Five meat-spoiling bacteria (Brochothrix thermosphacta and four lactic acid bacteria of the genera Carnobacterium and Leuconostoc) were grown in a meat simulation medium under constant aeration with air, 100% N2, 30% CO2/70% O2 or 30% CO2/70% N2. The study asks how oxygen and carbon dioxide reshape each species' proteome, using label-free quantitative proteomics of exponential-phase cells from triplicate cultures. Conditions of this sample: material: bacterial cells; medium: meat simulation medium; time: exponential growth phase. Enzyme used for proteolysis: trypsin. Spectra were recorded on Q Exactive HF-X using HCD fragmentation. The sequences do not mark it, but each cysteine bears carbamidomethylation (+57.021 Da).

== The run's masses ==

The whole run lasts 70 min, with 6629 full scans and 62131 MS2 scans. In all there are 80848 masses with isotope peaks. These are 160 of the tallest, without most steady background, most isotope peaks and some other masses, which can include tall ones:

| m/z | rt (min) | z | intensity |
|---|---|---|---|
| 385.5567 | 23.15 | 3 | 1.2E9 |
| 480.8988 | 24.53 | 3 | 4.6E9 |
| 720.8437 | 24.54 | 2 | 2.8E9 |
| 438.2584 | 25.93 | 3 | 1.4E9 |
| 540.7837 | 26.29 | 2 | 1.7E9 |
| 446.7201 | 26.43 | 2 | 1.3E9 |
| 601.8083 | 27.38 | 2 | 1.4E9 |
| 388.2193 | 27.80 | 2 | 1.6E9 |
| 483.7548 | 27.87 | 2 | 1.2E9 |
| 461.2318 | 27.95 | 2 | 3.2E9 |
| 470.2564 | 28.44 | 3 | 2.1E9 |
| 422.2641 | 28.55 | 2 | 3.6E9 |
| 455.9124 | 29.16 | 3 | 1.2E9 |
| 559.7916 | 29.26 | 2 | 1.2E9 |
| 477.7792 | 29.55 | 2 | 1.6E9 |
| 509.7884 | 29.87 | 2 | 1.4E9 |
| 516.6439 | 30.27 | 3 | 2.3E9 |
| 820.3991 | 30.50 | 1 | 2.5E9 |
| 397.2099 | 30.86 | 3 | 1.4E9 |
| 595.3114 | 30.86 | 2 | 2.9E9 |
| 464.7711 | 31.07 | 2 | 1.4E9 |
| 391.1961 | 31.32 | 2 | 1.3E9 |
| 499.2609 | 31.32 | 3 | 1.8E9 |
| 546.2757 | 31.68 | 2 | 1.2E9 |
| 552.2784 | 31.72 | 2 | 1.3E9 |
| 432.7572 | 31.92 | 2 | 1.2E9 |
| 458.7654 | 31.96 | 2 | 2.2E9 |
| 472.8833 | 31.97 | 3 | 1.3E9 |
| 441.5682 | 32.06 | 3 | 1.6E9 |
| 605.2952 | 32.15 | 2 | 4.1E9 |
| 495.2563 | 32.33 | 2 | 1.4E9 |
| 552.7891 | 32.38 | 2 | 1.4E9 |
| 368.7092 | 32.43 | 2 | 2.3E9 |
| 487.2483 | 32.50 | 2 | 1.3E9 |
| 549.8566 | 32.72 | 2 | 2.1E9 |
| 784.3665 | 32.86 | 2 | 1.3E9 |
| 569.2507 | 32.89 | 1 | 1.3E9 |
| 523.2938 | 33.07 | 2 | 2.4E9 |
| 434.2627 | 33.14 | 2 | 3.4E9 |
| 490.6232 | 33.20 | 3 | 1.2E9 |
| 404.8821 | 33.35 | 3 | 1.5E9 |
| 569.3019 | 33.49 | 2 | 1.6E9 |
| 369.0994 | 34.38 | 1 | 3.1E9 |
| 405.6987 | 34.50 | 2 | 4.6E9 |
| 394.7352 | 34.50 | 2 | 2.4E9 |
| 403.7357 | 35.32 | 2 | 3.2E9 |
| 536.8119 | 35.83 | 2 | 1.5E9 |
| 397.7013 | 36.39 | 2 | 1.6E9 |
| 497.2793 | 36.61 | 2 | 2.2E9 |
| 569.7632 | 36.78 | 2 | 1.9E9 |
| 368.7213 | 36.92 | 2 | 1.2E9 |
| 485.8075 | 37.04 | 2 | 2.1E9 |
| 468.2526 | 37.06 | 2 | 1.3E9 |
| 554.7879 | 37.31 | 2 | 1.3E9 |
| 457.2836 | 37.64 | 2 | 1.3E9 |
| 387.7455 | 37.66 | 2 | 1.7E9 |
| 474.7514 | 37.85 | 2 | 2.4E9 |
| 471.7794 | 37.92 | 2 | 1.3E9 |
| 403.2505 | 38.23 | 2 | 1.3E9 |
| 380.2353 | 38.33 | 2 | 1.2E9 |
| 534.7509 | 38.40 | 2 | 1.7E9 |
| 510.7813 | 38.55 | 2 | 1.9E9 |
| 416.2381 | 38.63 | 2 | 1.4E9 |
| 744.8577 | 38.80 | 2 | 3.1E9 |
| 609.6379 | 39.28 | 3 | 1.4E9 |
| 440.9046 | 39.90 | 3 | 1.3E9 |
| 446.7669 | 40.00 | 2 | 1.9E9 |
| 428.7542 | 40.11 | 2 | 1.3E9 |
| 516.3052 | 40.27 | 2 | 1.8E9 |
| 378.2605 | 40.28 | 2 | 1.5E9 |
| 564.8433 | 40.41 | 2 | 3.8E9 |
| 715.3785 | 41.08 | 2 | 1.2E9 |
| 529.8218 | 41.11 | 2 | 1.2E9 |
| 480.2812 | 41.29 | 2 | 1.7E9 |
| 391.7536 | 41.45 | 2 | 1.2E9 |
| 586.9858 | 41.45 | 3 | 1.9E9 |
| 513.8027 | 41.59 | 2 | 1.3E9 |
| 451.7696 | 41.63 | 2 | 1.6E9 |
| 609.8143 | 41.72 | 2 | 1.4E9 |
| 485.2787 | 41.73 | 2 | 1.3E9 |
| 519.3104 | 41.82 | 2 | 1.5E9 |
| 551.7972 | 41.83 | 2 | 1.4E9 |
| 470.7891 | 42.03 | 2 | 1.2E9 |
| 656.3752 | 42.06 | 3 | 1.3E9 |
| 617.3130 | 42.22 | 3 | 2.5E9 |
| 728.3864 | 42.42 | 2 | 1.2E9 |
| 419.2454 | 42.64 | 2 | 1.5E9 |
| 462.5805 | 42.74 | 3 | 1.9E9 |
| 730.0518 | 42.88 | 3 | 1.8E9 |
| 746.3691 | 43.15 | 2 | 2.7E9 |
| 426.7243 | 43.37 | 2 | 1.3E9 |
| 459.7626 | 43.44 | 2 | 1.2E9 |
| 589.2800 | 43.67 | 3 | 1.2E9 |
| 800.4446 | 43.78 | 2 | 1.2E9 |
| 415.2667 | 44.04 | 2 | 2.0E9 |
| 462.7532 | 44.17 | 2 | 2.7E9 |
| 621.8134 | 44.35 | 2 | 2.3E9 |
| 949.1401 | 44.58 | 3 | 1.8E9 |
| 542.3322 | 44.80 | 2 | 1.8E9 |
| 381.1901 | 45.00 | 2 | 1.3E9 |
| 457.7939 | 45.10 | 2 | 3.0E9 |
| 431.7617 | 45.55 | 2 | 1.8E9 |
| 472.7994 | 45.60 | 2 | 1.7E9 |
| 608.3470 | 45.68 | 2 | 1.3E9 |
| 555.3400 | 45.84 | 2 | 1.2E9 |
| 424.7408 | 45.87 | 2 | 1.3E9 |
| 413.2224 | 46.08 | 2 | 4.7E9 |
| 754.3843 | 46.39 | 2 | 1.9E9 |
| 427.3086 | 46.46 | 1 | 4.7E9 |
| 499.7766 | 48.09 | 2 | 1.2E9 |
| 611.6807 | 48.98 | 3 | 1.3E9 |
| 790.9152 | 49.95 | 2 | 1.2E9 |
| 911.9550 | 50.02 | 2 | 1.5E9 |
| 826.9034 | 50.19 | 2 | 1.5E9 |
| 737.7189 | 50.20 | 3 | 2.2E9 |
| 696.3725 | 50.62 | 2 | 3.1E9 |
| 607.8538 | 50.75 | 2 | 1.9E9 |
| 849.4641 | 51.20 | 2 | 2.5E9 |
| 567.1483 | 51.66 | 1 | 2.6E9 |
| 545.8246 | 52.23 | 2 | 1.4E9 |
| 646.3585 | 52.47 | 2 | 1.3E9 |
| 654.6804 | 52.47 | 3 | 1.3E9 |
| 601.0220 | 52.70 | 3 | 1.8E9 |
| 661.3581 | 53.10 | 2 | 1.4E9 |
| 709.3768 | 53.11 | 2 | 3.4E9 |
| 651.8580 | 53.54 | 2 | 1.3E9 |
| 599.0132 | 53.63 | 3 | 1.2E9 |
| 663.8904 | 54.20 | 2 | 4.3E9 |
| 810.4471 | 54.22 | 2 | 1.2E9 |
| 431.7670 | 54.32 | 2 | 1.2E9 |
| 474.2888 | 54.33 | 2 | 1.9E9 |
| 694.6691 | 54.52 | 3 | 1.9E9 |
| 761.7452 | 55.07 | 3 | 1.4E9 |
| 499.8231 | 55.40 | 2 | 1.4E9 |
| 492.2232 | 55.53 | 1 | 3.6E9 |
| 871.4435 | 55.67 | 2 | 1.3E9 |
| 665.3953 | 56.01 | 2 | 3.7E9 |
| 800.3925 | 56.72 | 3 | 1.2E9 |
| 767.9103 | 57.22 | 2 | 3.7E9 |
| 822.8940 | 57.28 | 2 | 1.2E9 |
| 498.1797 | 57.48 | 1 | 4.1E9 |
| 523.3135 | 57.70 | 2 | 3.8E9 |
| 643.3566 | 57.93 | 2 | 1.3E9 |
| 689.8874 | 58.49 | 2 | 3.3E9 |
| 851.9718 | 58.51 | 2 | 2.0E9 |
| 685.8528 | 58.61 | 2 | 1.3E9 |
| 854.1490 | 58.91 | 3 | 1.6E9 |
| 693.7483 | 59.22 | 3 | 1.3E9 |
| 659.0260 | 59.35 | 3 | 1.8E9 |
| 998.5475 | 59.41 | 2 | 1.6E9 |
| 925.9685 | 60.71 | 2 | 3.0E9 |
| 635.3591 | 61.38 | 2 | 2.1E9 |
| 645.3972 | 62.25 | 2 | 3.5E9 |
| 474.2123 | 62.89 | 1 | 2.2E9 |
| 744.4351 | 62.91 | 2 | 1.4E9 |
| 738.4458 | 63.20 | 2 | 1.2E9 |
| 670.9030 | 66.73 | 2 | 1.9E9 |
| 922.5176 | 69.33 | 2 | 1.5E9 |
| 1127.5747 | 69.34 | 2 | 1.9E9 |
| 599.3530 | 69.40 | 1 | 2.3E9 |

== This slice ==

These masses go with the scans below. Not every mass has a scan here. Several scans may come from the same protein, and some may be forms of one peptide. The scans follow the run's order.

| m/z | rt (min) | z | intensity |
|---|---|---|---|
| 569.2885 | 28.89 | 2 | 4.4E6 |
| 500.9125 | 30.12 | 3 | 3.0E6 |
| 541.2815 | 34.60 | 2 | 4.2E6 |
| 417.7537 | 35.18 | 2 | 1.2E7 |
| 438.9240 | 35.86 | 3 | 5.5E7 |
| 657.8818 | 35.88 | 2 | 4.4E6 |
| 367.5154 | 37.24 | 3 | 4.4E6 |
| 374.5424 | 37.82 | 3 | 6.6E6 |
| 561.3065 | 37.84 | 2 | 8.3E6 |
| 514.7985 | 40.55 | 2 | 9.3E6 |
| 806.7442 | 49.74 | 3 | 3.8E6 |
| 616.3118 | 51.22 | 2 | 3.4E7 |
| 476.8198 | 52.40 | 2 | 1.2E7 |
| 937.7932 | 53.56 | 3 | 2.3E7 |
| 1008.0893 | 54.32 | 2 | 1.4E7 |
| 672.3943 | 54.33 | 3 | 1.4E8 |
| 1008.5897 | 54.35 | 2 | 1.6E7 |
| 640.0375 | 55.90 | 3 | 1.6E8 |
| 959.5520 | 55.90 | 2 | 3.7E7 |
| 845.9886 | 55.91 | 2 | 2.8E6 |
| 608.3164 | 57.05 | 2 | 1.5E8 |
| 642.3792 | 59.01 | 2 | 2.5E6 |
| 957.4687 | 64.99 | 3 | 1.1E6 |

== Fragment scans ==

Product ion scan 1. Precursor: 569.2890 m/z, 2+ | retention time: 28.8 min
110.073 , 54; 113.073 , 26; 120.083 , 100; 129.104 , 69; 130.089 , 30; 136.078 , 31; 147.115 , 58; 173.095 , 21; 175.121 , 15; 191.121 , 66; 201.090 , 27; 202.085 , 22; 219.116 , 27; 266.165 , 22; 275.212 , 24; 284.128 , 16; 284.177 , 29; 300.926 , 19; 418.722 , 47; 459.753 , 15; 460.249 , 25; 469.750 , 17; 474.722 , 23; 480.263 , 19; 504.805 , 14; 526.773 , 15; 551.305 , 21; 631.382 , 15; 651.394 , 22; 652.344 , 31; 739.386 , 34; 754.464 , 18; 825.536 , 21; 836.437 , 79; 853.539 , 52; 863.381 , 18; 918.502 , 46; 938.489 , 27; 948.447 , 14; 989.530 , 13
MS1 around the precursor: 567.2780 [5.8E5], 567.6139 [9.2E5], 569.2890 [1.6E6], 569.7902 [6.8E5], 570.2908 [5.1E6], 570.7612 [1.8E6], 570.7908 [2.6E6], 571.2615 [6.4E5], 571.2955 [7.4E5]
Fragment ions: 175.121 = y(1), 480.263 = y(4), 551.305 = y(5), 652.344 = y(6), 739.386 = y(7), 836.437 = y(8), 418.722 = y(8)++, 201.090 = b(2), 284.128 = b(3)-H2O, 173.095 = a(2), 136.078 = Imm-Y
Matches:
  EATPSTAYAAR 99%
Source protein: Prephenate dehydratase (pheA, A0AAW9K2I3)

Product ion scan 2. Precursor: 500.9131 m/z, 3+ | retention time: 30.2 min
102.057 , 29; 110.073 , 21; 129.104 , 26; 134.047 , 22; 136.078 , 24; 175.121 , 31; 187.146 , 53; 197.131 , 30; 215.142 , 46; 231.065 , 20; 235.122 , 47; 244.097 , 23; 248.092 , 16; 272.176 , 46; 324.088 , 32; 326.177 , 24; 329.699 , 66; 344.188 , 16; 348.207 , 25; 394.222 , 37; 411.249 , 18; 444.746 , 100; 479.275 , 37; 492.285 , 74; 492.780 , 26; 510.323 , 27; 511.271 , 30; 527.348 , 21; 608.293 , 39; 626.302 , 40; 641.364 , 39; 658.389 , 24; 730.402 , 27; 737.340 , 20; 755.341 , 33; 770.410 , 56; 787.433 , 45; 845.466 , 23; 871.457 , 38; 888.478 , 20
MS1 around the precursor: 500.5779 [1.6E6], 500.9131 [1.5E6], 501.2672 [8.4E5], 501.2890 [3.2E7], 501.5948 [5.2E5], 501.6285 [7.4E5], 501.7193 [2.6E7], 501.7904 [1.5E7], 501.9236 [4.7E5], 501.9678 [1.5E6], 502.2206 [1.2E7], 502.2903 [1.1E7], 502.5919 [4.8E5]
Fragment ions: none
Matches: unidentified

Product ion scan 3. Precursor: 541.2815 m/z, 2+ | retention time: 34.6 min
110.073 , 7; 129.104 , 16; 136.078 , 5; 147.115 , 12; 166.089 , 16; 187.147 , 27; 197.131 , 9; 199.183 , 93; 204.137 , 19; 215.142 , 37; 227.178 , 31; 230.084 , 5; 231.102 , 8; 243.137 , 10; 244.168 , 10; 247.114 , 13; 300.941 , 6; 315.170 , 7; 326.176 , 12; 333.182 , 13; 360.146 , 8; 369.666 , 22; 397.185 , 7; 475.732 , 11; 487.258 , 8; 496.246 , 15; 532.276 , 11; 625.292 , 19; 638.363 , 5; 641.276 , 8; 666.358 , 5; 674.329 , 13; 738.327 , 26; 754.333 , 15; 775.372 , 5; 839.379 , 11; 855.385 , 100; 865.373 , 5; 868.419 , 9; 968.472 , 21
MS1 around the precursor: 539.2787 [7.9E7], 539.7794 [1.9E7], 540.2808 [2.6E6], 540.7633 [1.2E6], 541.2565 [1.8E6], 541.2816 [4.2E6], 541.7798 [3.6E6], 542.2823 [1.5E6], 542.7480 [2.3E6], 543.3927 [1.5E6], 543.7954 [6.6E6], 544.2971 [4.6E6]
Fragment ions: 147.115 = y(1), 204.137 = y(2), 333.182 = y(3), 496.246 = y(4), 625.292 = y(5), 754.333 = y(6), 855.385 = y(7), 968.472 = y(8), 227.178 = b(2), 129.104 = y(1)-H2O, 315.170 = y(3)-H2O, 475.732 = y(8)-H2O++, 199.183 = a(2), 532.276 = precursor-H2O++, 187.147 = int LT-CO, 197.131 = int LT-H2O, 215.142 = int LT, 231.102 = int TE, 360.146 = int TEE, 136.078 = Imm-Y
Matches:
  ILTEEYEGK 99%
Source protein: Hypoxanthine phosphoribosyltransferase (hpt, A0AAW9K293)

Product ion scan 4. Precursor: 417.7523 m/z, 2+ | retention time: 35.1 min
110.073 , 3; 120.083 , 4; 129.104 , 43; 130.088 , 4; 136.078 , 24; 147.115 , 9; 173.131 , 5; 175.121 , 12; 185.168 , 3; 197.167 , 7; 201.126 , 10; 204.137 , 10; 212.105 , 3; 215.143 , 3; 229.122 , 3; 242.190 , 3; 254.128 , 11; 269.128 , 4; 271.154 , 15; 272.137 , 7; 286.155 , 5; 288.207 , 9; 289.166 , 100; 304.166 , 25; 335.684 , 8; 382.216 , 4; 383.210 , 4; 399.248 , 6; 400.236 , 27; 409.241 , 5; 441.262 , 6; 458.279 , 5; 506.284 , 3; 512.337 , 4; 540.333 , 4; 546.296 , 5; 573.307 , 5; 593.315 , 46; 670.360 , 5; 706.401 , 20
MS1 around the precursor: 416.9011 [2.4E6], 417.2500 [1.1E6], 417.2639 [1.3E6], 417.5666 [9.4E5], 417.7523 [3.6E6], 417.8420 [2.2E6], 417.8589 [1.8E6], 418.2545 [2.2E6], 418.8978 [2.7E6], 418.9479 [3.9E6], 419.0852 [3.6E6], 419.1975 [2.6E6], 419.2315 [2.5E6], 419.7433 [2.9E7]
Fragment ions: 175.121 = y(1), 506.284 = y(4), 593.315 = y(5), 706.401 = y(6), 242.190 = b(2), 409.241 = precursor-NH3++
Matches:
  KISLSMR 98%
Source protein: CvfD/Ygs/GSP13 family RNA-binding post-transcriptional regulator (RAK27_00020, A0AAW9JR50)

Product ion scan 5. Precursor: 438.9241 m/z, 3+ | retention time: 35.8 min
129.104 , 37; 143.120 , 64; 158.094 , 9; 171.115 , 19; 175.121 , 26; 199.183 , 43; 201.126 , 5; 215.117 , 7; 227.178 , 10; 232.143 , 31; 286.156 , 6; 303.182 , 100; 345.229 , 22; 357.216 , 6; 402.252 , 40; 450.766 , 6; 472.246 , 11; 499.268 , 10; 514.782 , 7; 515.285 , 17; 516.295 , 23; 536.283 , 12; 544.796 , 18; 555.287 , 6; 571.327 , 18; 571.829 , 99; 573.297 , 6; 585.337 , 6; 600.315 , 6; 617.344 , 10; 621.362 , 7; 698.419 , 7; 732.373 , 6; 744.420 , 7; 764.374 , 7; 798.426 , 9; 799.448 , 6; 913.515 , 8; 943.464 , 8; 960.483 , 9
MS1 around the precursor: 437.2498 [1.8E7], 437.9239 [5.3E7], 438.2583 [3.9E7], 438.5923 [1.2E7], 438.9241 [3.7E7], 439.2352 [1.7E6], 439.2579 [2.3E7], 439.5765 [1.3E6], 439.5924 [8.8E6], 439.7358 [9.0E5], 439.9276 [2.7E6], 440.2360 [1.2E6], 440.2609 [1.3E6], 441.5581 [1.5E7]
Fragment ions: 175.121 = y(1), 232.143 = y(2), 303.182 = y(3), 402.252 = y(4), 516.295 = y(5), 617.344 = y(6), 732.373 = y(7), 960.483 = y(9), 544.796 = y(10)++, 227.178 = b(2), 698.419 = b(6), 913.515 = b(8), 158.094 = y(1)-NH3, 215.117 = y(2)-NH3, 286.156 = y(3)-NH3, 499.268 = y(5)-NH3, 600.315 = y(6)-NH3, 943.464 = y(9)-NH3, 536.283 = y(10)-NH3++, 199.183 = a(2), 143.120 = int VA-CO, 171.115 = int VA, 357.216 = int IKD, 472.246 = int KDLD
Matches:
  IIKDLDTNVAGR 99%
Source protein: Hypoxanthine phosphoribosyltransferase (hpt, A0AAW9K293)

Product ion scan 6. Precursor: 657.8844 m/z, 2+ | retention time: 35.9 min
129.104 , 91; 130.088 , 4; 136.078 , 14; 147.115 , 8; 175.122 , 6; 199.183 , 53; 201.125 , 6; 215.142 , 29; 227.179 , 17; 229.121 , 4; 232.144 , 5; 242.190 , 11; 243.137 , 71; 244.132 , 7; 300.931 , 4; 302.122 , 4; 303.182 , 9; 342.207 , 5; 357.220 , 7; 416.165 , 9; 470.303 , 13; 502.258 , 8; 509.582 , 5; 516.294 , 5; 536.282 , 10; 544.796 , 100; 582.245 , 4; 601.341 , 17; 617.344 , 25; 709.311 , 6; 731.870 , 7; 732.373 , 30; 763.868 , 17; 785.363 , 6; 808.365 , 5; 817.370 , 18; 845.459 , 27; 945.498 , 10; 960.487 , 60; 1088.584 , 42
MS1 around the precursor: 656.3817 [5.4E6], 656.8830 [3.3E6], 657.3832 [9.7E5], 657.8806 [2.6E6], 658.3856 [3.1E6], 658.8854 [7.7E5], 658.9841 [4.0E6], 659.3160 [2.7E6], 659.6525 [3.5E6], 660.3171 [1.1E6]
Same neutral mass as scan 5, at another charge and at about the same time. Shared peaks include that scan's y(1), y(2), y(3), y(5), y(6), y(7), y(9) and y(10)++.
Fragment ions: 175.122 = y(1), 232.144 = y(2), 303.182 = y(3), 516.294 = y(5), 617.344 = y(6), 732.373 = y(7), 845.459 = y(8), 960.487 = y(9), 1088.584 = y(10), 544.796 = y(10)++, 601.341 = y(11)++, 227.179 = b(2), 470.303 = b(4), 536.282 = y(10)-NH3++, 199.183 = a(2), 201.125 = int DL-CO, 229.121 = int DL, 242.190 = int IK, 244.132 = int KD, 357.220 = int IKD
Matches:
  IIKDLDTNVAGR 99%
Source protein: Hypoxanthine phosphoribosyltransferase (hpt, A0AAW9K293)

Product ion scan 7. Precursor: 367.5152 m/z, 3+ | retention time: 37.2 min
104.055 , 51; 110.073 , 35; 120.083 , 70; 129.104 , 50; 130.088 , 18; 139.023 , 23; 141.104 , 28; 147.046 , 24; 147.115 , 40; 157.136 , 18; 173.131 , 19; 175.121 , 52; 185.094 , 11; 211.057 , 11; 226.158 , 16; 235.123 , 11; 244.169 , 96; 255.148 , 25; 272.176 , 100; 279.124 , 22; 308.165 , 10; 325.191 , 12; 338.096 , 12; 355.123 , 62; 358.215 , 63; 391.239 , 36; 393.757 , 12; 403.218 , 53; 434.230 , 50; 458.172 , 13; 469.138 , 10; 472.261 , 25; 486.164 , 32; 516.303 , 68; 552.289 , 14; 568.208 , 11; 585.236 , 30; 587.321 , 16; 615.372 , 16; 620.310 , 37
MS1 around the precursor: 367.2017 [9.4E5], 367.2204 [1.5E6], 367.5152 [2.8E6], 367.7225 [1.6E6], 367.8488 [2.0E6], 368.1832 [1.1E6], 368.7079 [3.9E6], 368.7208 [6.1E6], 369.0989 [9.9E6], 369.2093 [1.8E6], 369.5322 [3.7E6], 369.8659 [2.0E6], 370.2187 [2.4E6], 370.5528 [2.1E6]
Fragment ions: 175.121 = y(1), 272.176 = y(2), 403.218 = y(3), 516.303 = y(4), 615.372 = y(5), 355.123 = b(3), 486.164 = b(4), 585.236 = b(5), 255.148 = y(2)-NH3, 458.172 = a(4), 104.055 = Imm-M, 110.073 = Imm-H
Matches:
  CGHMVLMPR 99%
Source protein: DUF951 domain-containing protein (RAK27_13045, A0AAW9K5V9)

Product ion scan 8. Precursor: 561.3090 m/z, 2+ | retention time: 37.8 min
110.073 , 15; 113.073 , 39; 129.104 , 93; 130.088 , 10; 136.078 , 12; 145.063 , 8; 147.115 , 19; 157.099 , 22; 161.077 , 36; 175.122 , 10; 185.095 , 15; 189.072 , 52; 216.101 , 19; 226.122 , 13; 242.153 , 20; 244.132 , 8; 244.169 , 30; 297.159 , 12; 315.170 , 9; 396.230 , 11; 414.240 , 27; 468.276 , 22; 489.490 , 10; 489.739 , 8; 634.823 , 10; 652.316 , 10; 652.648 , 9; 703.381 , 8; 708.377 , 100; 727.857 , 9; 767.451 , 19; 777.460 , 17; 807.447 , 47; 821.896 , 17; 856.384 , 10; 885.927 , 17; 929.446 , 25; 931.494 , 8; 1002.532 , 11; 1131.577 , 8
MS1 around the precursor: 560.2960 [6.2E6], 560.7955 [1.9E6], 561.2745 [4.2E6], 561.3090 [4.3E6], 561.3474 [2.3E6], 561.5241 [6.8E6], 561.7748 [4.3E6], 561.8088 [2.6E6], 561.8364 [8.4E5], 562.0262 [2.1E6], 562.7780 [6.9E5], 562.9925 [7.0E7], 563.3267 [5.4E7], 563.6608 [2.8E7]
Fragment ions: 175.122 = y(1), 708.377 = y(6), 807.447 = y(7), 468.276 = y(8)++, 315.170 = b(3), 414.240 = b(4), 297.159 = b(3)-H2O, 396.230 = b(4)-H2O
Matches:
  ADKVGFESLR 90%
Source protein: CvfD/Ygs/GSP13 family RNA-binding post-transcriptional regulator (RAK27_00020, A0AAW9JR50)
Likely interfering peptide: GMVPSGASTGEHEAVELRDGDK [z=4] - 147.115 = y(1), 189.072 = b(2), 703.381 = y(6), 931.494 = y(8), 1002.532 = y(9), 1131.577 = y(10)

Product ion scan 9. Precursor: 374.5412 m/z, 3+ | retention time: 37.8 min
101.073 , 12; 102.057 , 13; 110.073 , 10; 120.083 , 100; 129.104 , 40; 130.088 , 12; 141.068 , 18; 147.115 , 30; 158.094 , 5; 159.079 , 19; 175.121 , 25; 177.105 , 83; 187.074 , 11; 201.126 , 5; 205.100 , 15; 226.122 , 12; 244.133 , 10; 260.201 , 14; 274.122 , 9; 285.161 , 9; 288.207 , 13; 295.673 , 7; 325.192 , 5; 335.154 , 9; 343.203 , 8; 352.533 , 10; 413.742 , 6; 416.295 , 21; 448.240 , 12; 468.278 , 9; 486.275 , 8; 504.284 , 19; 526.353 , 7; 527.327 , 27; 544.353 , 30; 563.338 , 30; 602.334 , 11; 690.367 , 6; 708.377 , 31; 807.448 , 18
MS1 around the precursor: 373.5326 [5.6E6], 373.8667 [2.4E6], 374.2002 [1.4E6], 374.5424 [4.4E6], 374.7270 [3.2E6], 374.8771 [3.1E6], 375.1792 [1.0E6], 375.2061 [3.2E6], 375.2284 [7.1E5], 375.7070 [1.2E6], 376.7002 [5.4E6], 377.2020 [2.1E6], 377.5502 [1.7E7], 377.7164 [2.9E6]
Same neutral mass as scan 8, in a different charge state and at about the same time. The peaks in common include that scan's y(1), y(6), y(7) and y(8)++.
Fragment ions: 175.121 = y(1), 288.207 = y(2), 504.284 = y(4), 708.377 = y(6), 807.448 = y(7), 468.278 = y(8)++, 187.074 = b(2), 158.094 = y(1)-NH3, 486.275 = y(4)-H2O, 244.133 = y(4)-NH3++, 690.367 = y(6)-H2O, 159.079 = a(2), 343.203 = int DKV, 102.057 = Imm-E, 120.083 = Imm-F
Matches:
  ADKVGFESLR 99%
Source protein: CvfD/Ygs/GSP13 family RNA-binding post-transcriptional regulator (RAK27_00020, A0AAW9JR50)

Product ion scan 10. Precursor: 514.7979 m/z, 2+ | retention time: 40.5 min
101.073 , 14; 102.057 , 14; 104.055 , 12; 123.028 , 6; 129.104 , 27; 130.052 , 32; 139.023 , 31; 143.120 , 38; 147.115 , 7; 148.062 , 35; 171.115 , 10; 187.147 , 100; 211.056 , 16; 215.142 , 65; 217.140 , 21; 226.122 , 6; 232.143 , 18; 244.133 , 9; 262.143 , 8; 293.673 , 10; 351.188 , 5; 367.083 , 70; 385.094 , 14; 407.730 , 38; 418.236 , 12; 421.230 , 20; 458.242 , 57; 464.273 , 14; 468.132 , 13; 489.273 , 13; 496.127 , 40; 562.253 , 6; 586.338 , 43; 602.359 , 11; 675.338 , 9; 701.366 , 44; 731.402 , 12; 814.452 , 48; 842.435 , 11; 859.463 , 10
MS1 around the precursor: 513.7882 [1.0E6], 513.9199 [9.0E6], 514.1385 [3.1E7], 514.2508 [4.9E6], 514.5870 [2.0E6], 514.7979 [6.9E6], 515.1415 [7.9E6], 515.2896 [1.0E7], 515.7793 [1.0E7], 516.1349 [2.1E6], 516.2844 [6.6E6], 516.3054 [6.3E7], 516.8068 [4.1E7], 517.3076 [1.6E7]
Fragment ions: 232.143 = y(2), 458.242 = y(4), 586.338 = y(5), 293.673 = y(5)++, 701.366 = y(6), 351.188 = y(6)++, 814.452 = y(7), 407.730 = y(7)++, 464.273 = y(8)++, 215.142 = b(2), 187.147 = a(2), 244.133 = int DK, 102.057 = Imm-E
Matches:
  TLLDKPEGR 99%
Source protein: Hypoxanthine phosphoribosyltransferase (hpt, A0AAW9K293)

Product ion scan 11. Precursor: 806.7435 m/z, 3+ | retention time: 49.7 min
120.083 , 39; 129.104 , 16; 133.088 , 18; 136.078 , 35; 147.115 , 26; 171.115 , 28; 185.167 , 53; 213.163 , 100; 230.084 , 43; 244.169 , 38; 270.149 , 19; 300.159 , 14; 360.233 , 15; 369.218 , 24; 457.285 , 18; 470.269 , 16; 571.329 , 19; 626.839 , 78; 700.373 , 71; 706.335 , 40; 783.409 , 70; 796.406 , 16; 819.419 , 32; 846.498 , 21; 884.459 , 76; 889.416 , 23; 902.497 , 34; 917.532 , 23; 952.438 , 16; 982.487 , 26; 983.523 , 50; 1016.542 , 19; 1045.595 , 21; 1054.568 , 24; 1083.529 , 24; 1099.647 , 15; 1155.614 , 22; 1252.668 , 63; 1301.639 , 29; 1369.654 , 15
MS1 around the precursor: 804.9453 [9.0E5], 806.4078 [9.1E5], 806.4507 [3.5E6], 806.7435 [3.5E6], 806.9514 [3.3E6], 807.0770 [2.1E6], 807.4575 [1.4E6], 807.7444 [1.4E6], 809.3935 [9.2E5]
Fragment ions: 147.115 = y(1), 706.335 = y(6), 819.419 = y(7), 982.487 = y(8), 1083.529 = y(9), 213.163 = b(2), 846.498 = b(8), 917.532 = b(9), 1045.595 = b(10), 129.104 = y(1)-H2O, 185.167 = a(2), 136.078 = Imm-Y
Matches:
  VLSHPQALAQCETYLSDELDK at M+1 90%
Source protein: Prephenate dehydratase (pheA, A0AAW9K2I3)

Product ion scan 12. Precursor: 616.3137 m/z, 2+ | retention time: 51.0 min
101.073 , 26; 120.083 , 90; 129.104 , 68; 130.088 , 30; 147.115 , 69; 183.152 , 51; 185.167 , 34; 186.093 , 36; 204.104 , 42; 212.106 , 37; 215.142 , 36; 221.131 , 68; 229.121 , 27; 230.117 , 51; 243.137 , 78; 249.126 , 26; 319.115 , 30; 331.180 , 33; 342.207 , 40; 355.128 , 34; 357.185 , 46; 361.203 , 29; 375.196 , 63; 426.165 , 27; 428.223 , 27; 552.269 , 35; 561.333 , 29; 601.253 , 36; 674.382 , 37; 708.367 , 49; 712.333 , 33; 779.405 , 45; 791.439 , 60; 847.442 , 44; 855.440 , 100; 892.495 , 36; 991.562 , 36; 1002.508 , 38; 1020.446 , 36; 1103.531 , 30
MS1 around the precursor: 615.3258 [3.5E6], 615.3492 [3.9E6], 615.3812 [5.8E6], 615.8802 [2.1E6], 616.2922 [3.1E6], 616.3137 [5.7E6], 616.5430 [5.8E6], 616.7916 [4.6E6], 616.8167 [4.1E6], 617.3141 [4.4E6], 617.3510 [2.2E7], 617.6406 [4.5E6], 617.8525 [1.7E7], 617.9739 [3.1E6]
Fragment ions: 147.115 = y(1), 561.333 = y(5), 708.367 = y(6), 855.440 = y(7), 428.223 = y(7)++, 1002.508 = y(8), 230.117 = b(3), 129.104 = y(1)-H2O, 130.088 = y(1)-NH3, 791.439 = y(7)-CH4SO, 212.106 = b(3)-H2O, 101.073 = a(2), 120.083 = Imm-F
Matches:
  GATFFM[Oxidation]SDLVK 99%
Source protein: Hypoxanthine phosphoribosyltransferase (hpt, A0AAW9K293)

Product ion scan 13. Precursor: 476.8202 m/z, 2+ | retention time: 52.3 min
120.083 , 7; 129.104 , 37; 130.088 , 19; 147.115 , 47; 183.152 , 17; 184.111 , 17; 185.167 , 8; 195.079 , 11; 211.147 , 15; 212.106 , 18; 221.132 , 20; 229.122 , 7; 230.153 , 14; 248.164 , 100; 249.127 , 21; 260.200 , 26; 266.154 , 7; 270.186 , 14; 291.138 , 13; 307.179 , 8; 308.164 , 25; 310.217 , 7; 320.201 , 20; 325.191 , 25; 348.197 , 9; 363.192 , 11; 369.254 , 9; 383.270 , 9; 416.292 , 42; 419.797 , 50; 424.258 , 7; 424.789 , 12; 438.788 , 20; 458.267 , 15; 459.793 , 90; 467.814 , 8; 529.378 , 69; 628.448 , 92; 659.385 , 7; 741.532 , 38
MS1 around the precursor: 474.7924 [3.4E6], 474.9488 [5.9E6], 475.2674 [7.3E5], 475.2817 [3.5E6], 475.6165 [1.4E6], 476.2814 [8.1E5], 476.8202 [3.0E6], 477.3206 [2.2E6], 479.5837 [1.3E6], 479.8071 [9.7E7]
Fragment ions: 147.115 = y(1), 260.200 = y(2), 416.292 = y(4), 529.378 = y(5), 628.448 = y(6), 741.532 = y(7), 419.797 = y(8)++, 212.106 = b(2), 325.191 = b(3), 424.258 = b(4), 129.104 = y(1)-H2O, 130.088 = y(1)-NH3, 195.079 = b(2)-NH3, 307.179 = b(3)-H2O, 308.164 = b(3)-NH3, 184.111 = a(2), 467.814 = precursor-H2O++, 183.152 = int PL-CO, 211.147 = int PL, 270.186 = int VIG, 310.217 = int PLV, 369.254 = int VIGV, 383.270 = int LVIG
Matches:
  NPLVIGVLK 99%
Source protein: Hypoxanthine phosphoribosyltransferase (hpt, A0AAW9K293)

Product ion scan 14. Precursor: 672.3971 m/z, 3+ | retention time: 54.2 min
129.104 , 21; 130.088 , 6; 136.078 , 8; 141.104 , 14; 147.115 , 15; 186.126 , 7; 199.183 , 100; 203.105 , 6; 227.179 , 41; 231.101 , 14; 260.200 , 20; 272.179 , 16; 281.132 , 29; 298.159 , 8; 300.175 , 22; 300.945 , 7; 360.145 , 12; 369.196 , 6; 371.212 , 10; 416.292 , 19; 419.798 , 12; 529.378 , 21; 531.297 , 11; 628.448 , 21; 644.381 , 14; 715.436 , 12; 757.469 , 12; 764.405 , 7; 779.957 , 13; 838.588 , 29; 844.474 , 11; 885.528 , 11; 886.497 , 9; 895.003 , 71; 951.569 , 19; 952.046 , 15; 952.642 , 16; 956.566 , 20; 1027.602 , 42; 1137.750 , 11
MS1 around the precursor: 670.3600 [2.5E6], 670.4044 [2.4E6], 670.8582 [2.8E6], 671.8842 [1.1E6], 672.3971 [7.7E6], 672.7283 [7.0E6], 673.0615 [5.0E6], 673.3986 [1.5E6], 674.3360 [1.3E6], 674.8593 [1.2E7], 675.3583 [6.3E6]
Compared with scan 3, this peptide measures about 933.62 Da heavier. Shared peaks include that scan's b(2) and y(1). Shifted by that mass: that scan's y(2) to 1137.750 (y(11) here).
Fragment ions: 147.115 = y(1), 260.200 = y(2), 416.292 = y(4), 529.378 = y(5), 628.448 = y(6), 838.588 = y(8), 419.798 = y(8)++, 1137.750 = y(11), 715.436 = y(13)++, 779.957 = y(14)++, 844.474 = y(15)++, 895.003 = y(16)++, 227.179 = b(2), 129.104 = y(1)-H2O, 130.088 = y(1)-NH3, 886.497 = y(16)-NH3++, 199.183 = a(2), 186.126 = int GK, 203.105 = int TE-CO, 231.101 = int TE, 360.145 = int TEE, 136.078 = Imm-Y
Matches:
  ILTEEYEGKNPLVIGVLK 99%
Source protein: Hypoxanthine phosphoribosyltransferase (hpt, A0AAW9K293)

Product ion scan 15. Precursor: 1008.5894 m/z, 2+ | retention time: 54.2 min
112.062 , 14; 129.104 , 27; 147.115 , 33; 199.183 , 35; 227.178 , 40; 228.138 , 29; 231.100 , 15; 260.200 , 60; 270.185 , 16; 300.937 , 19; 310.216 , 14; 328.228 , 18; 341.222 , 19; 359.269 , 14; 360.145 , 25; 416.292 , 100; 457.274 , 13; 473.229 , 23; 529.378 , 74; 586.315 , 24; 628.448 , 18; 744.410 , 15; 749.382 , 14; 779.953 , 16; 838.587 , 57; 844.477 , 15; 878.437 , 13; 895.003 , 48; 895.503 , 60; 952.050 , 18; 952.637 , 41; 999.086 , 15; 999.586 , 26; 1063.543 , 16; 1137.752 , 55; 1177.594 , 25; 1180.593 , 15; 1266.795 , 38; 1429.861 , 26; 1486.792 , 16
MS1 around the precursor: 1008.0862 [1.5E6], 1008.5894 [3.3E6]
Fragment ions: 147.115 = y(1), 260.200 = y(2), 359.269 = y(3), 416.292 = y(4), 529.378 = y(5), 628.448 = y(6), 838.587 = y(8), 952.637 = y(9), 1137.752 = y(11), 1266.795 = y(12), 1429.861 = y(13), 779.953 = y(14)++, 844.477 = y(15)++, 895.003 = y(16)++, 227.178 = b(2), 328.228 = b(3), 457.274 = b(4), 586.315 = b(5), 749.382 = b(6), 1063.543 = b(9), 1177.594 = b(10), 1486.792 = b(13), 129.104 = y(1)-H2O, 310.216 = b(3)-H2O, 199.183 = a(2), 999.086 = precursor-H2O++, 231.100 = int TE, 270.185 = int VIG, 360.145 = int TEE, 473.229 = int LTEE, 895.503 = y(16)++ 13C, 999.586 = precursor-H2O++ 13C
Matches:
  ILTEEYEGKNPLVIGVLK at M+1 99%
Source protein: Hypoxanthine phosphoribosyltransferase (hpt, A0AAW9K293)

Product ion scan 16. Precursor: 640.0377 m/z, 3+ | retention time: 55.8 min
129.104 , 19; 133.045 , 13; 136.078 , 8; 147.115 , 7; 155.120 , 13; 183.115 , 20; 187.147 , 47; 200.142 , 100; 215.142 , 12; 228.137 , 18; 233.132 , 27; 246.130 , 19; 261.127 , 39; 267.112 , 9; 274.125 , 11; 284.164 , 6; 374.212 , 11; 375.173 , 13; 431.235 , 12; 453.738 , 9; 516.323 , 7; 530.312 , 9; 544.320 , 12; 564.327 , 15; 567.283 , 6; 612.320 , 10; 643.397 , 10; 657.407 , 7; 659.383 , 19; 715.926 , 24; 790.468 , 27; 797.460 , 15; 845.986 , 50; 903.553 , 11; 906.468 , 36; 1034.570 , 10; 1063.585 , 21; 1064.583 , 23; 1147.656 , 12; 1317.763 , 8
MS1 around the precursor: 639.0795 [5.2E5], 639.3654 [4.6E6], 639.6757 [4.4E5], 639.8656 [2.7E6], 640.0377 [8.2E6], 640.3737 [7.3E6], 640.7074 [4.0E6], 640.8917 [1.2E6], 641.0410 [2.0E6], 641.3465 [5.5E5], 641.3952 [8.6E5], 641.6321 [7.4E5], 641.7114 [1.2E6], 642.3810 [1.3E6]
Fragment ions: 147.115 = y(1), 567.283 = y(4), 906.468 = y(7), 453.738 = y(7)++, 1034.570 = y(8), 1147.656 = y(9), 1317.763 = y(11), 659.383 = y(11)++, 715.926 = y(12)++, 797.460 = y(13)++, 845.986 = y(14)++, 564.327 = y(14)+++, 228.137 = b(2), 129.104 = y(1)-H2O, 200.142 = a(2), 233.132 = int PY-CO, 261.127 = int PY, 374.212 = int LPY, 431.235 = int PYIG, 544.320 = int PYIGI, 657.407 = int PYIGIL, 136.078 = Imm-Y
Matches:
  NLPYIGILKPEIYQEK 99%
Source protein: Hypoxanthine phosphoribosyltransferase (hpt, A0AAW9K293)
Likely interfering peptide: TICIFINQIR [z=2] - 215.142 = b(2), 375.173 = b(3), 530.312 = y(4), 643.397 = y(5), 790.468 = y(6), 903.553 = y(7), 1063.585 = y(8)

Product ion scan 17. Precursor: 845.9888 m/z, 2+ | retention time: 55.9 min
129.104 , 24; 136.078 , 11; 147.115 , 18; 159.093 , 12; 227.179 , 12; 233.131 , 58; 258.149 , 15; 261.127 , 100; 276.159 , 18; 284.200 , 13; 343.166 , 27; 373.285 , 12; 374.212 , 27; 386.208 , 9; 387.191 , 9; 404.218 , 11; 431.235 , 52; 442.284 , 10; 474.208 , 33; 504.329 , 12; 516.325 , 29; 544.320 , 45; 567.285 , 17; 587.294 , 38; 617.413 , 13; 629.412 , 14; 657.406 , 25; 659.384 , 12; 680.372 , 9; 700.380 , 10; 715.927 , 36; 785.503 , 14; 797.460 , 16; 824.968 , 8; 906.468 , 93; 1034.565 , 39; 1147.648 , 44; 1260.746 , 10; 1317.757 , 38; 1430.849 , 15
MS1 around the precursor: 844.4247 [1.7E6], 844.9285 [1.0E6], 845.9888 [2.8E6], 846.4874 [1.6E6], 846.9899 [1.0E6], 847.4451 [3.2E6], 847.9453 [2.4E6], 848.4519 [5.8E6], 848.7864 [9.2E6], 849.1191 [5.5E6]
Relative to scan 16, the neutral mass is about 227.13 Da lighter. The two peak together, so the shorter may have broken off the longer in the ion source. Recurring here: scan 16's y(4), y(7), y(8), y(9), y(11), y(11)++, y(12)++ and y(13)++.
Fragment ions: 147.115 = y(1), 276.159 = y(2), 404.218 = y(3), 567.285 = y(4), 680.372 = y(5), 906.468 = y(7), 1034.565 = y(8), 1147.648 = y(9), 1260.746 = y(10), 1317.757 = y(11), 659.384 = y(11)++, 1430.849 = y(12), 715.927 = y(12)++, 797.460 = y(13)++, 261.127 = b(2), 374.212 = b(3), 431.235 = b(4), 544.320 = b(5), 657.406 = b(6), 785.503 = b(7), 129.104 = y(1)-H2O, 258.149 = y(2)-H2O, 386.208 = y(3)-H2O, 387.191 = y(3)-NH3, 233.131 = a(2), 516.325 = a(5), 629.412 = a(6), 227.179 = int IL, 284.200 = int IGI, 136.078 = Imm-Y
Matches:
  PYIGILKPEIYQEK 99%
Source protein: Hypoxanthine phosphoribosyltransferase (hpt, A0AAW9K293)

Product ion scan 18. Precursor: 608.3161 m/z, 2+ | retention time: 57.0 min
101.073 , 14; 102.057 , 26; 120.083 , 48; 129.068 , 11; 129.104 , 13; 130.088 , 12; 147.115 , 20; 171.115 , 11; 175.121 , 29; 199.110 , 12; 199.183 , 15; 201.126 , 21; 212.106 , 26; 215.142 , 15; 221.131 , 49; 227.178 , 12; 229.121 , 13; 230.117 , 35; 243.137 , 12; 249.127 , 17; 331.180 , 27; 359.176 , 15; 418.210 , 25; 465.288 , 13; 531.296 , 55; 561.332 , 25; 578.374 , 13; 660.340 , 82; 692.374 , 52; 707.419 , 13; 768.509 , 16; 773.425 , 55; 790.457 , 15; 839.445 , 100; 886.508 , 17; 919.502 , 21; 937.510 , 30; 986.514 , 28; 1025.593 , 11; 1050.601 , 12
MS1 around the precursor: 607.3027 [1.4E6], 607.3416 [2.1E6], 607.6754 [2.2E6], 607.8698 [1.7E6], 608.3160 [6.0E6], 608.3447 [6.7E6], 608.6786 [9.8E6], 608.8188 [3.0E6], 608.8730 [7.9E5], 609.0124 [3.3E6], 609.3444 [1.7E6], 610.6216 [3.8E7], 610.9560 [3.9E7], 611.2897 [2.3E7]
Relative to scan 12, this peptide measures about 16.00 Da lighter. The peaks in common include that scan's b(3), y(1) and y(5). Shifted by that mass: scan 12's y(6) to 692.374, y(7) to 839.445, y(8) to 986.514.
Fragment ions: 147.115 = y(1), 561.332 = y(5), 692.374 = y(6), 839.445 = y(7), 986.514 = y(8), 129.068 = b(2), 230.117 = b(3), 129.104 = y(1)-H2O, 130.088 = y(1)-NH3, 212.106 = b(3)-H2O, 359.176 = b(4)-H2O, 101.073 = a(2), 120.083 = Imm-F
Matches:
  GATFFMSDLVK 99%
Source protein: Hypoxanthine phosphoribosyltransferase (hpt, A0AAW9K293)
Likely interfering peptide: IHTIIETELLEIQDR [z=3] - 175.121 = y(1), 418.210 = y(3), 465.288 = b(4), 531.296 = y(4), 578.374 = b(5), 660.340 = y(5), 707.419 = b(6), 773.425 = y(6), 886.508 = y(7), 937.510 = b(8), 1050.601 = b(9)

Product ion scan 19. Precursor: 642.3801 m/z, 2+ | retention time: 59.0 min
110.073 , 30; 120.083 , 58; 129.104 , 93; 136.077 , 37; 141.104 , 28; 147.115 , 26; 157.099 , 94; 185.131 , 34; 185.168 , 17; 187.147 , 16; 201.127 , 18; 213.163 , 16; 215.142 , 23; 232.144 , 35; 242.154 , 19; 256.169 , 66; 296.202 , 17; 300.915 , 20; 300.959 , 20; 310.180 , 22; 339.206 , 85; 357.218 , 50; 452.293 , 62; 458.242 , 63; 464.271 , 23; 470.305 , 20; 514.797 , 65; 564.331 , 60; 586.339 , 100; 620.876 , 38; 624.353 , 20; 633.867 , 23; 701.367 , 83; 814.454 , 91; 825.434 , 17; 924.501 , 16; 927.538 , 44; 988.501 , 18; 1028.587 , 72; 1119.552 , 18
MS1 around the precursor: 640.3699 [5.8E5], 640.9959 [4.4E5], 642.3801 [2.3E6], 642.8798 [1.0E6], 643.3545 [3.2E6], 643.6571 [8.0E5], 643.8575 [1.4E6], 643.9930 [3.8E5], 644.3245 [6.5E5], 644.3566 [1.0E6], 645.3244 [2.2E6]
Fragment ions: 232.144 = y(2), 458.242 = y(4), 586.339 = y(5), 701.367 = y(6), 814.454 = y(7), 927.538 = y(8), 464.271 = y(8)++, 1028.587 = y(9), 514.797 = y(9)++, 564.331 = y(10)++, 157.099 = b(1), 256.169 = b(2), 357.218 = b(3), 470.305 = b(4), 339.206 = b(3)-H2O, 452.293 = b(4)-H2O, 129.104 = a(1), 633.867 = precursor-NH3++, 187.147 = int TL-CO, 201.127 = int VT, 215.142 = int TL
Matches:
  [Carbamyl]-IVTLLDKPEGR 45%
  [Carbamyl]-LVTLLDKPEGR 45%
Leucine and isoleucine cannot be told apart here.
Source protein: Hypoxanthine phosphoribosyltransferase (hpt, A0AAW9K293)

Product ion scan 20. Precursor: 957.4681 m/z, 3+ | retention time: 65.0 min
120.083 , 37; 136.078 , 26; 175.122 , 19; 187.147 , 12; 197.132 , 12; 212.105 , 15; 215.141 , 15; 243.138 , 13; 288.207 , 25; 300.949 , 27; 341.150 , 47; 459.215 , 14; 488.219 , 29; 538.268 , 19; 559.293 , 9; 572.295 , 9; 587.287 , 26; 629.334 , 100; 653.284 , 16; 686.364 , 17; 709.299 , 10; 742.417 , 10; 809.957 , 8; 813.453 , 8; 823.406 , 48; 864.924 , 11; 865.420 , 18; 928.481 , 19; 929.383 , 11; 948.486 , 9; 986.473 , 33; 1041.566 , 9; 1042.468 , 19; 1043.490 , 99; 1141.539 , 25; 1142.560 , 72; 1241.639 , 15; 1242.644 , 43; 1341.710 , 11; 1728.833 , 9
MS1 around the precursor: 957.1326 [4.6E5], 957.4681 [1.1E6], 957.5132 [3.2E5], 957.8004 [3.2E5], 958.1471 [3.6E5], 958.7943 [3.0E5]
Fragment ions: 175.122 = y(1), 538.268 = y(4), 823.406 = y(7), 986.473 = y(8), 1043.490 = y(9), 1142.560 = y(10), 1241.639 = y(11), 1728.833 = y(15), 864.924 = y(15)++, 709.299 = b(6), 929.383 = b(8), 1042.468 = b(9), 1141.539 = b(10), 197.132 = int VP, 212.105 = int PN, 341.150 = int PNE, 488.219 = int PNEF, 587.287 = int PNEFV, 686.364 = int PNEFVV, 120.083 = Imm-F, 136.078 = Imm-Y, 865.420 = y(15)++ 13C, 1242.644 = y(11) 13C
Matches:
  MEADYVGYLVPNEFVVGYGLDYAER at M+1 98%
Source protein: Hypoxanthine phosphoribosyltransferase (hpt, A0AAW9K293)

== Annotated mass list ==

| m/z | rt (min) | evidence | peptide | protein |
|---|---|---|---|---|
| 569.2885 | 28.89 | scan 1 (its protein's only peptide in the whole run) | EATPSTAYAAR | pheA (rests on one peptide) |
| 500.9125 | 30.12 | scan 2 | unknown | - |
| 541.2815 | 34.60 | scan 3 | ILTEEYEGK | hpt |
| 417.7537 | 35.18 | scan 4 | KISLSMR | CvfD/Ygs/GSP13 family RNA-binding post-transcriptional regulator (A0AAW9JR50) |
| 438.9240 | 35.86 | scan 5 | IIKDLDTNVAGR | hpt |
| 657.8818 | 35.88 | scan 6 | IIKDLDTNVAGR | hpt |
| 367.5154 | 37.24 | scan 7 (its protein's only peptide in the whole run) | CGHMVLMPR | DUF951 domain-containing protein (A0AAW9K5V9) (rests on one peptide) |
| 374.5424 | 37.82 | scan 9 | ADKVGFESLR | CvfD/Ygs/GSP13 family RNA-binding post-transcriptional regulator (A0AAW9JR50) |
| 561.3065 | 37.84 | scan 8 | ADKVGFESLR | CvfD/Ygs/GSP13 family RNA-binding post-transcriptional regulator (A0AAW9JR50) |
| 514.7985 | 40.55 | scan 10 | TLLDKPEGR | hpt |
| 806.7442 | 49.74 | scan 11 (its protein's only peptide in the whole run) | VLSHPQALAQCETYLSDELDK at M+1 | pheA (rests on one peptide) |
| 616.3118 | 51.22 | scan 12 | GATFFM[Oxidation]SDLVK | hpt |
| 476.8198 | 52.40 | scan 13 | NPLVIGVLK | hpt |
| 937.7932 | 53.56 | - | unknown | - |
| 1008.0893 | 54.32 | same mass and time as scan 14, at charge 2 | ILTEEYEGKNPLVIGVLK | hpt |
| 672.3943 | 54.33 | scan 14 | ILTEEYEGKNPLVIGVLK | hpt |
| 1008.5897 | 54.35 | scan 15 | ILTEEYEGKNPLVIGVLK at M+1 | hpt |
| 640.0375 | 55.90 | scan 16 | NLPYIGILKPEIYQEK | hpt |
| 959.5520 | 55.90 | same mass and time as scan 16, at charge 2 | NLPYIGILKPEIYQEK | hpt |
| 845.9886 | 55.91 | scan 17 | PYIGILKPEIYQEK | hpt |
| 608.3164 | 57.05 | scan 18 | GATFFMSDLVK | hpt |
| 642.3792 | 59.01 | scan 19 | [Carbamyl]-IVTLLDKPEGR (I or L uncertain) | hpt |
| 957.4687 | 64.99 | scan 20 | MEADYVGYLVPNEFVVGYGLDYAER at M+1 | hpt |

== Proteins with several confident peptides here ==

- Scans 1 and 11: 2 peptides of Prephenate dehydratase (pheA, A0AAW9K2I3). These scans cover residues 102-122 and 126-136 of its 282 residues.
- Scans 3, 5, 6, 10, 12, 13, 14, 15, 16, 17, 18, 19 and 20: 10 peptides of Hypoxanthine phosphoribosyltransferase (hpt, A0AAW9K293). These scans cover residues 26-54, 82-93, 125-135, 139-163 and 166-181 of its 181 residues.
- Scans 4, 8 and 9: 2 peptides of CvfD/Ygs/GSP13 family RNA-binding post-transcriptional regulator (RAK27_00020, A0AAW9JR50). These scans cover residues 69-75 and 97-106 of its 125 residues.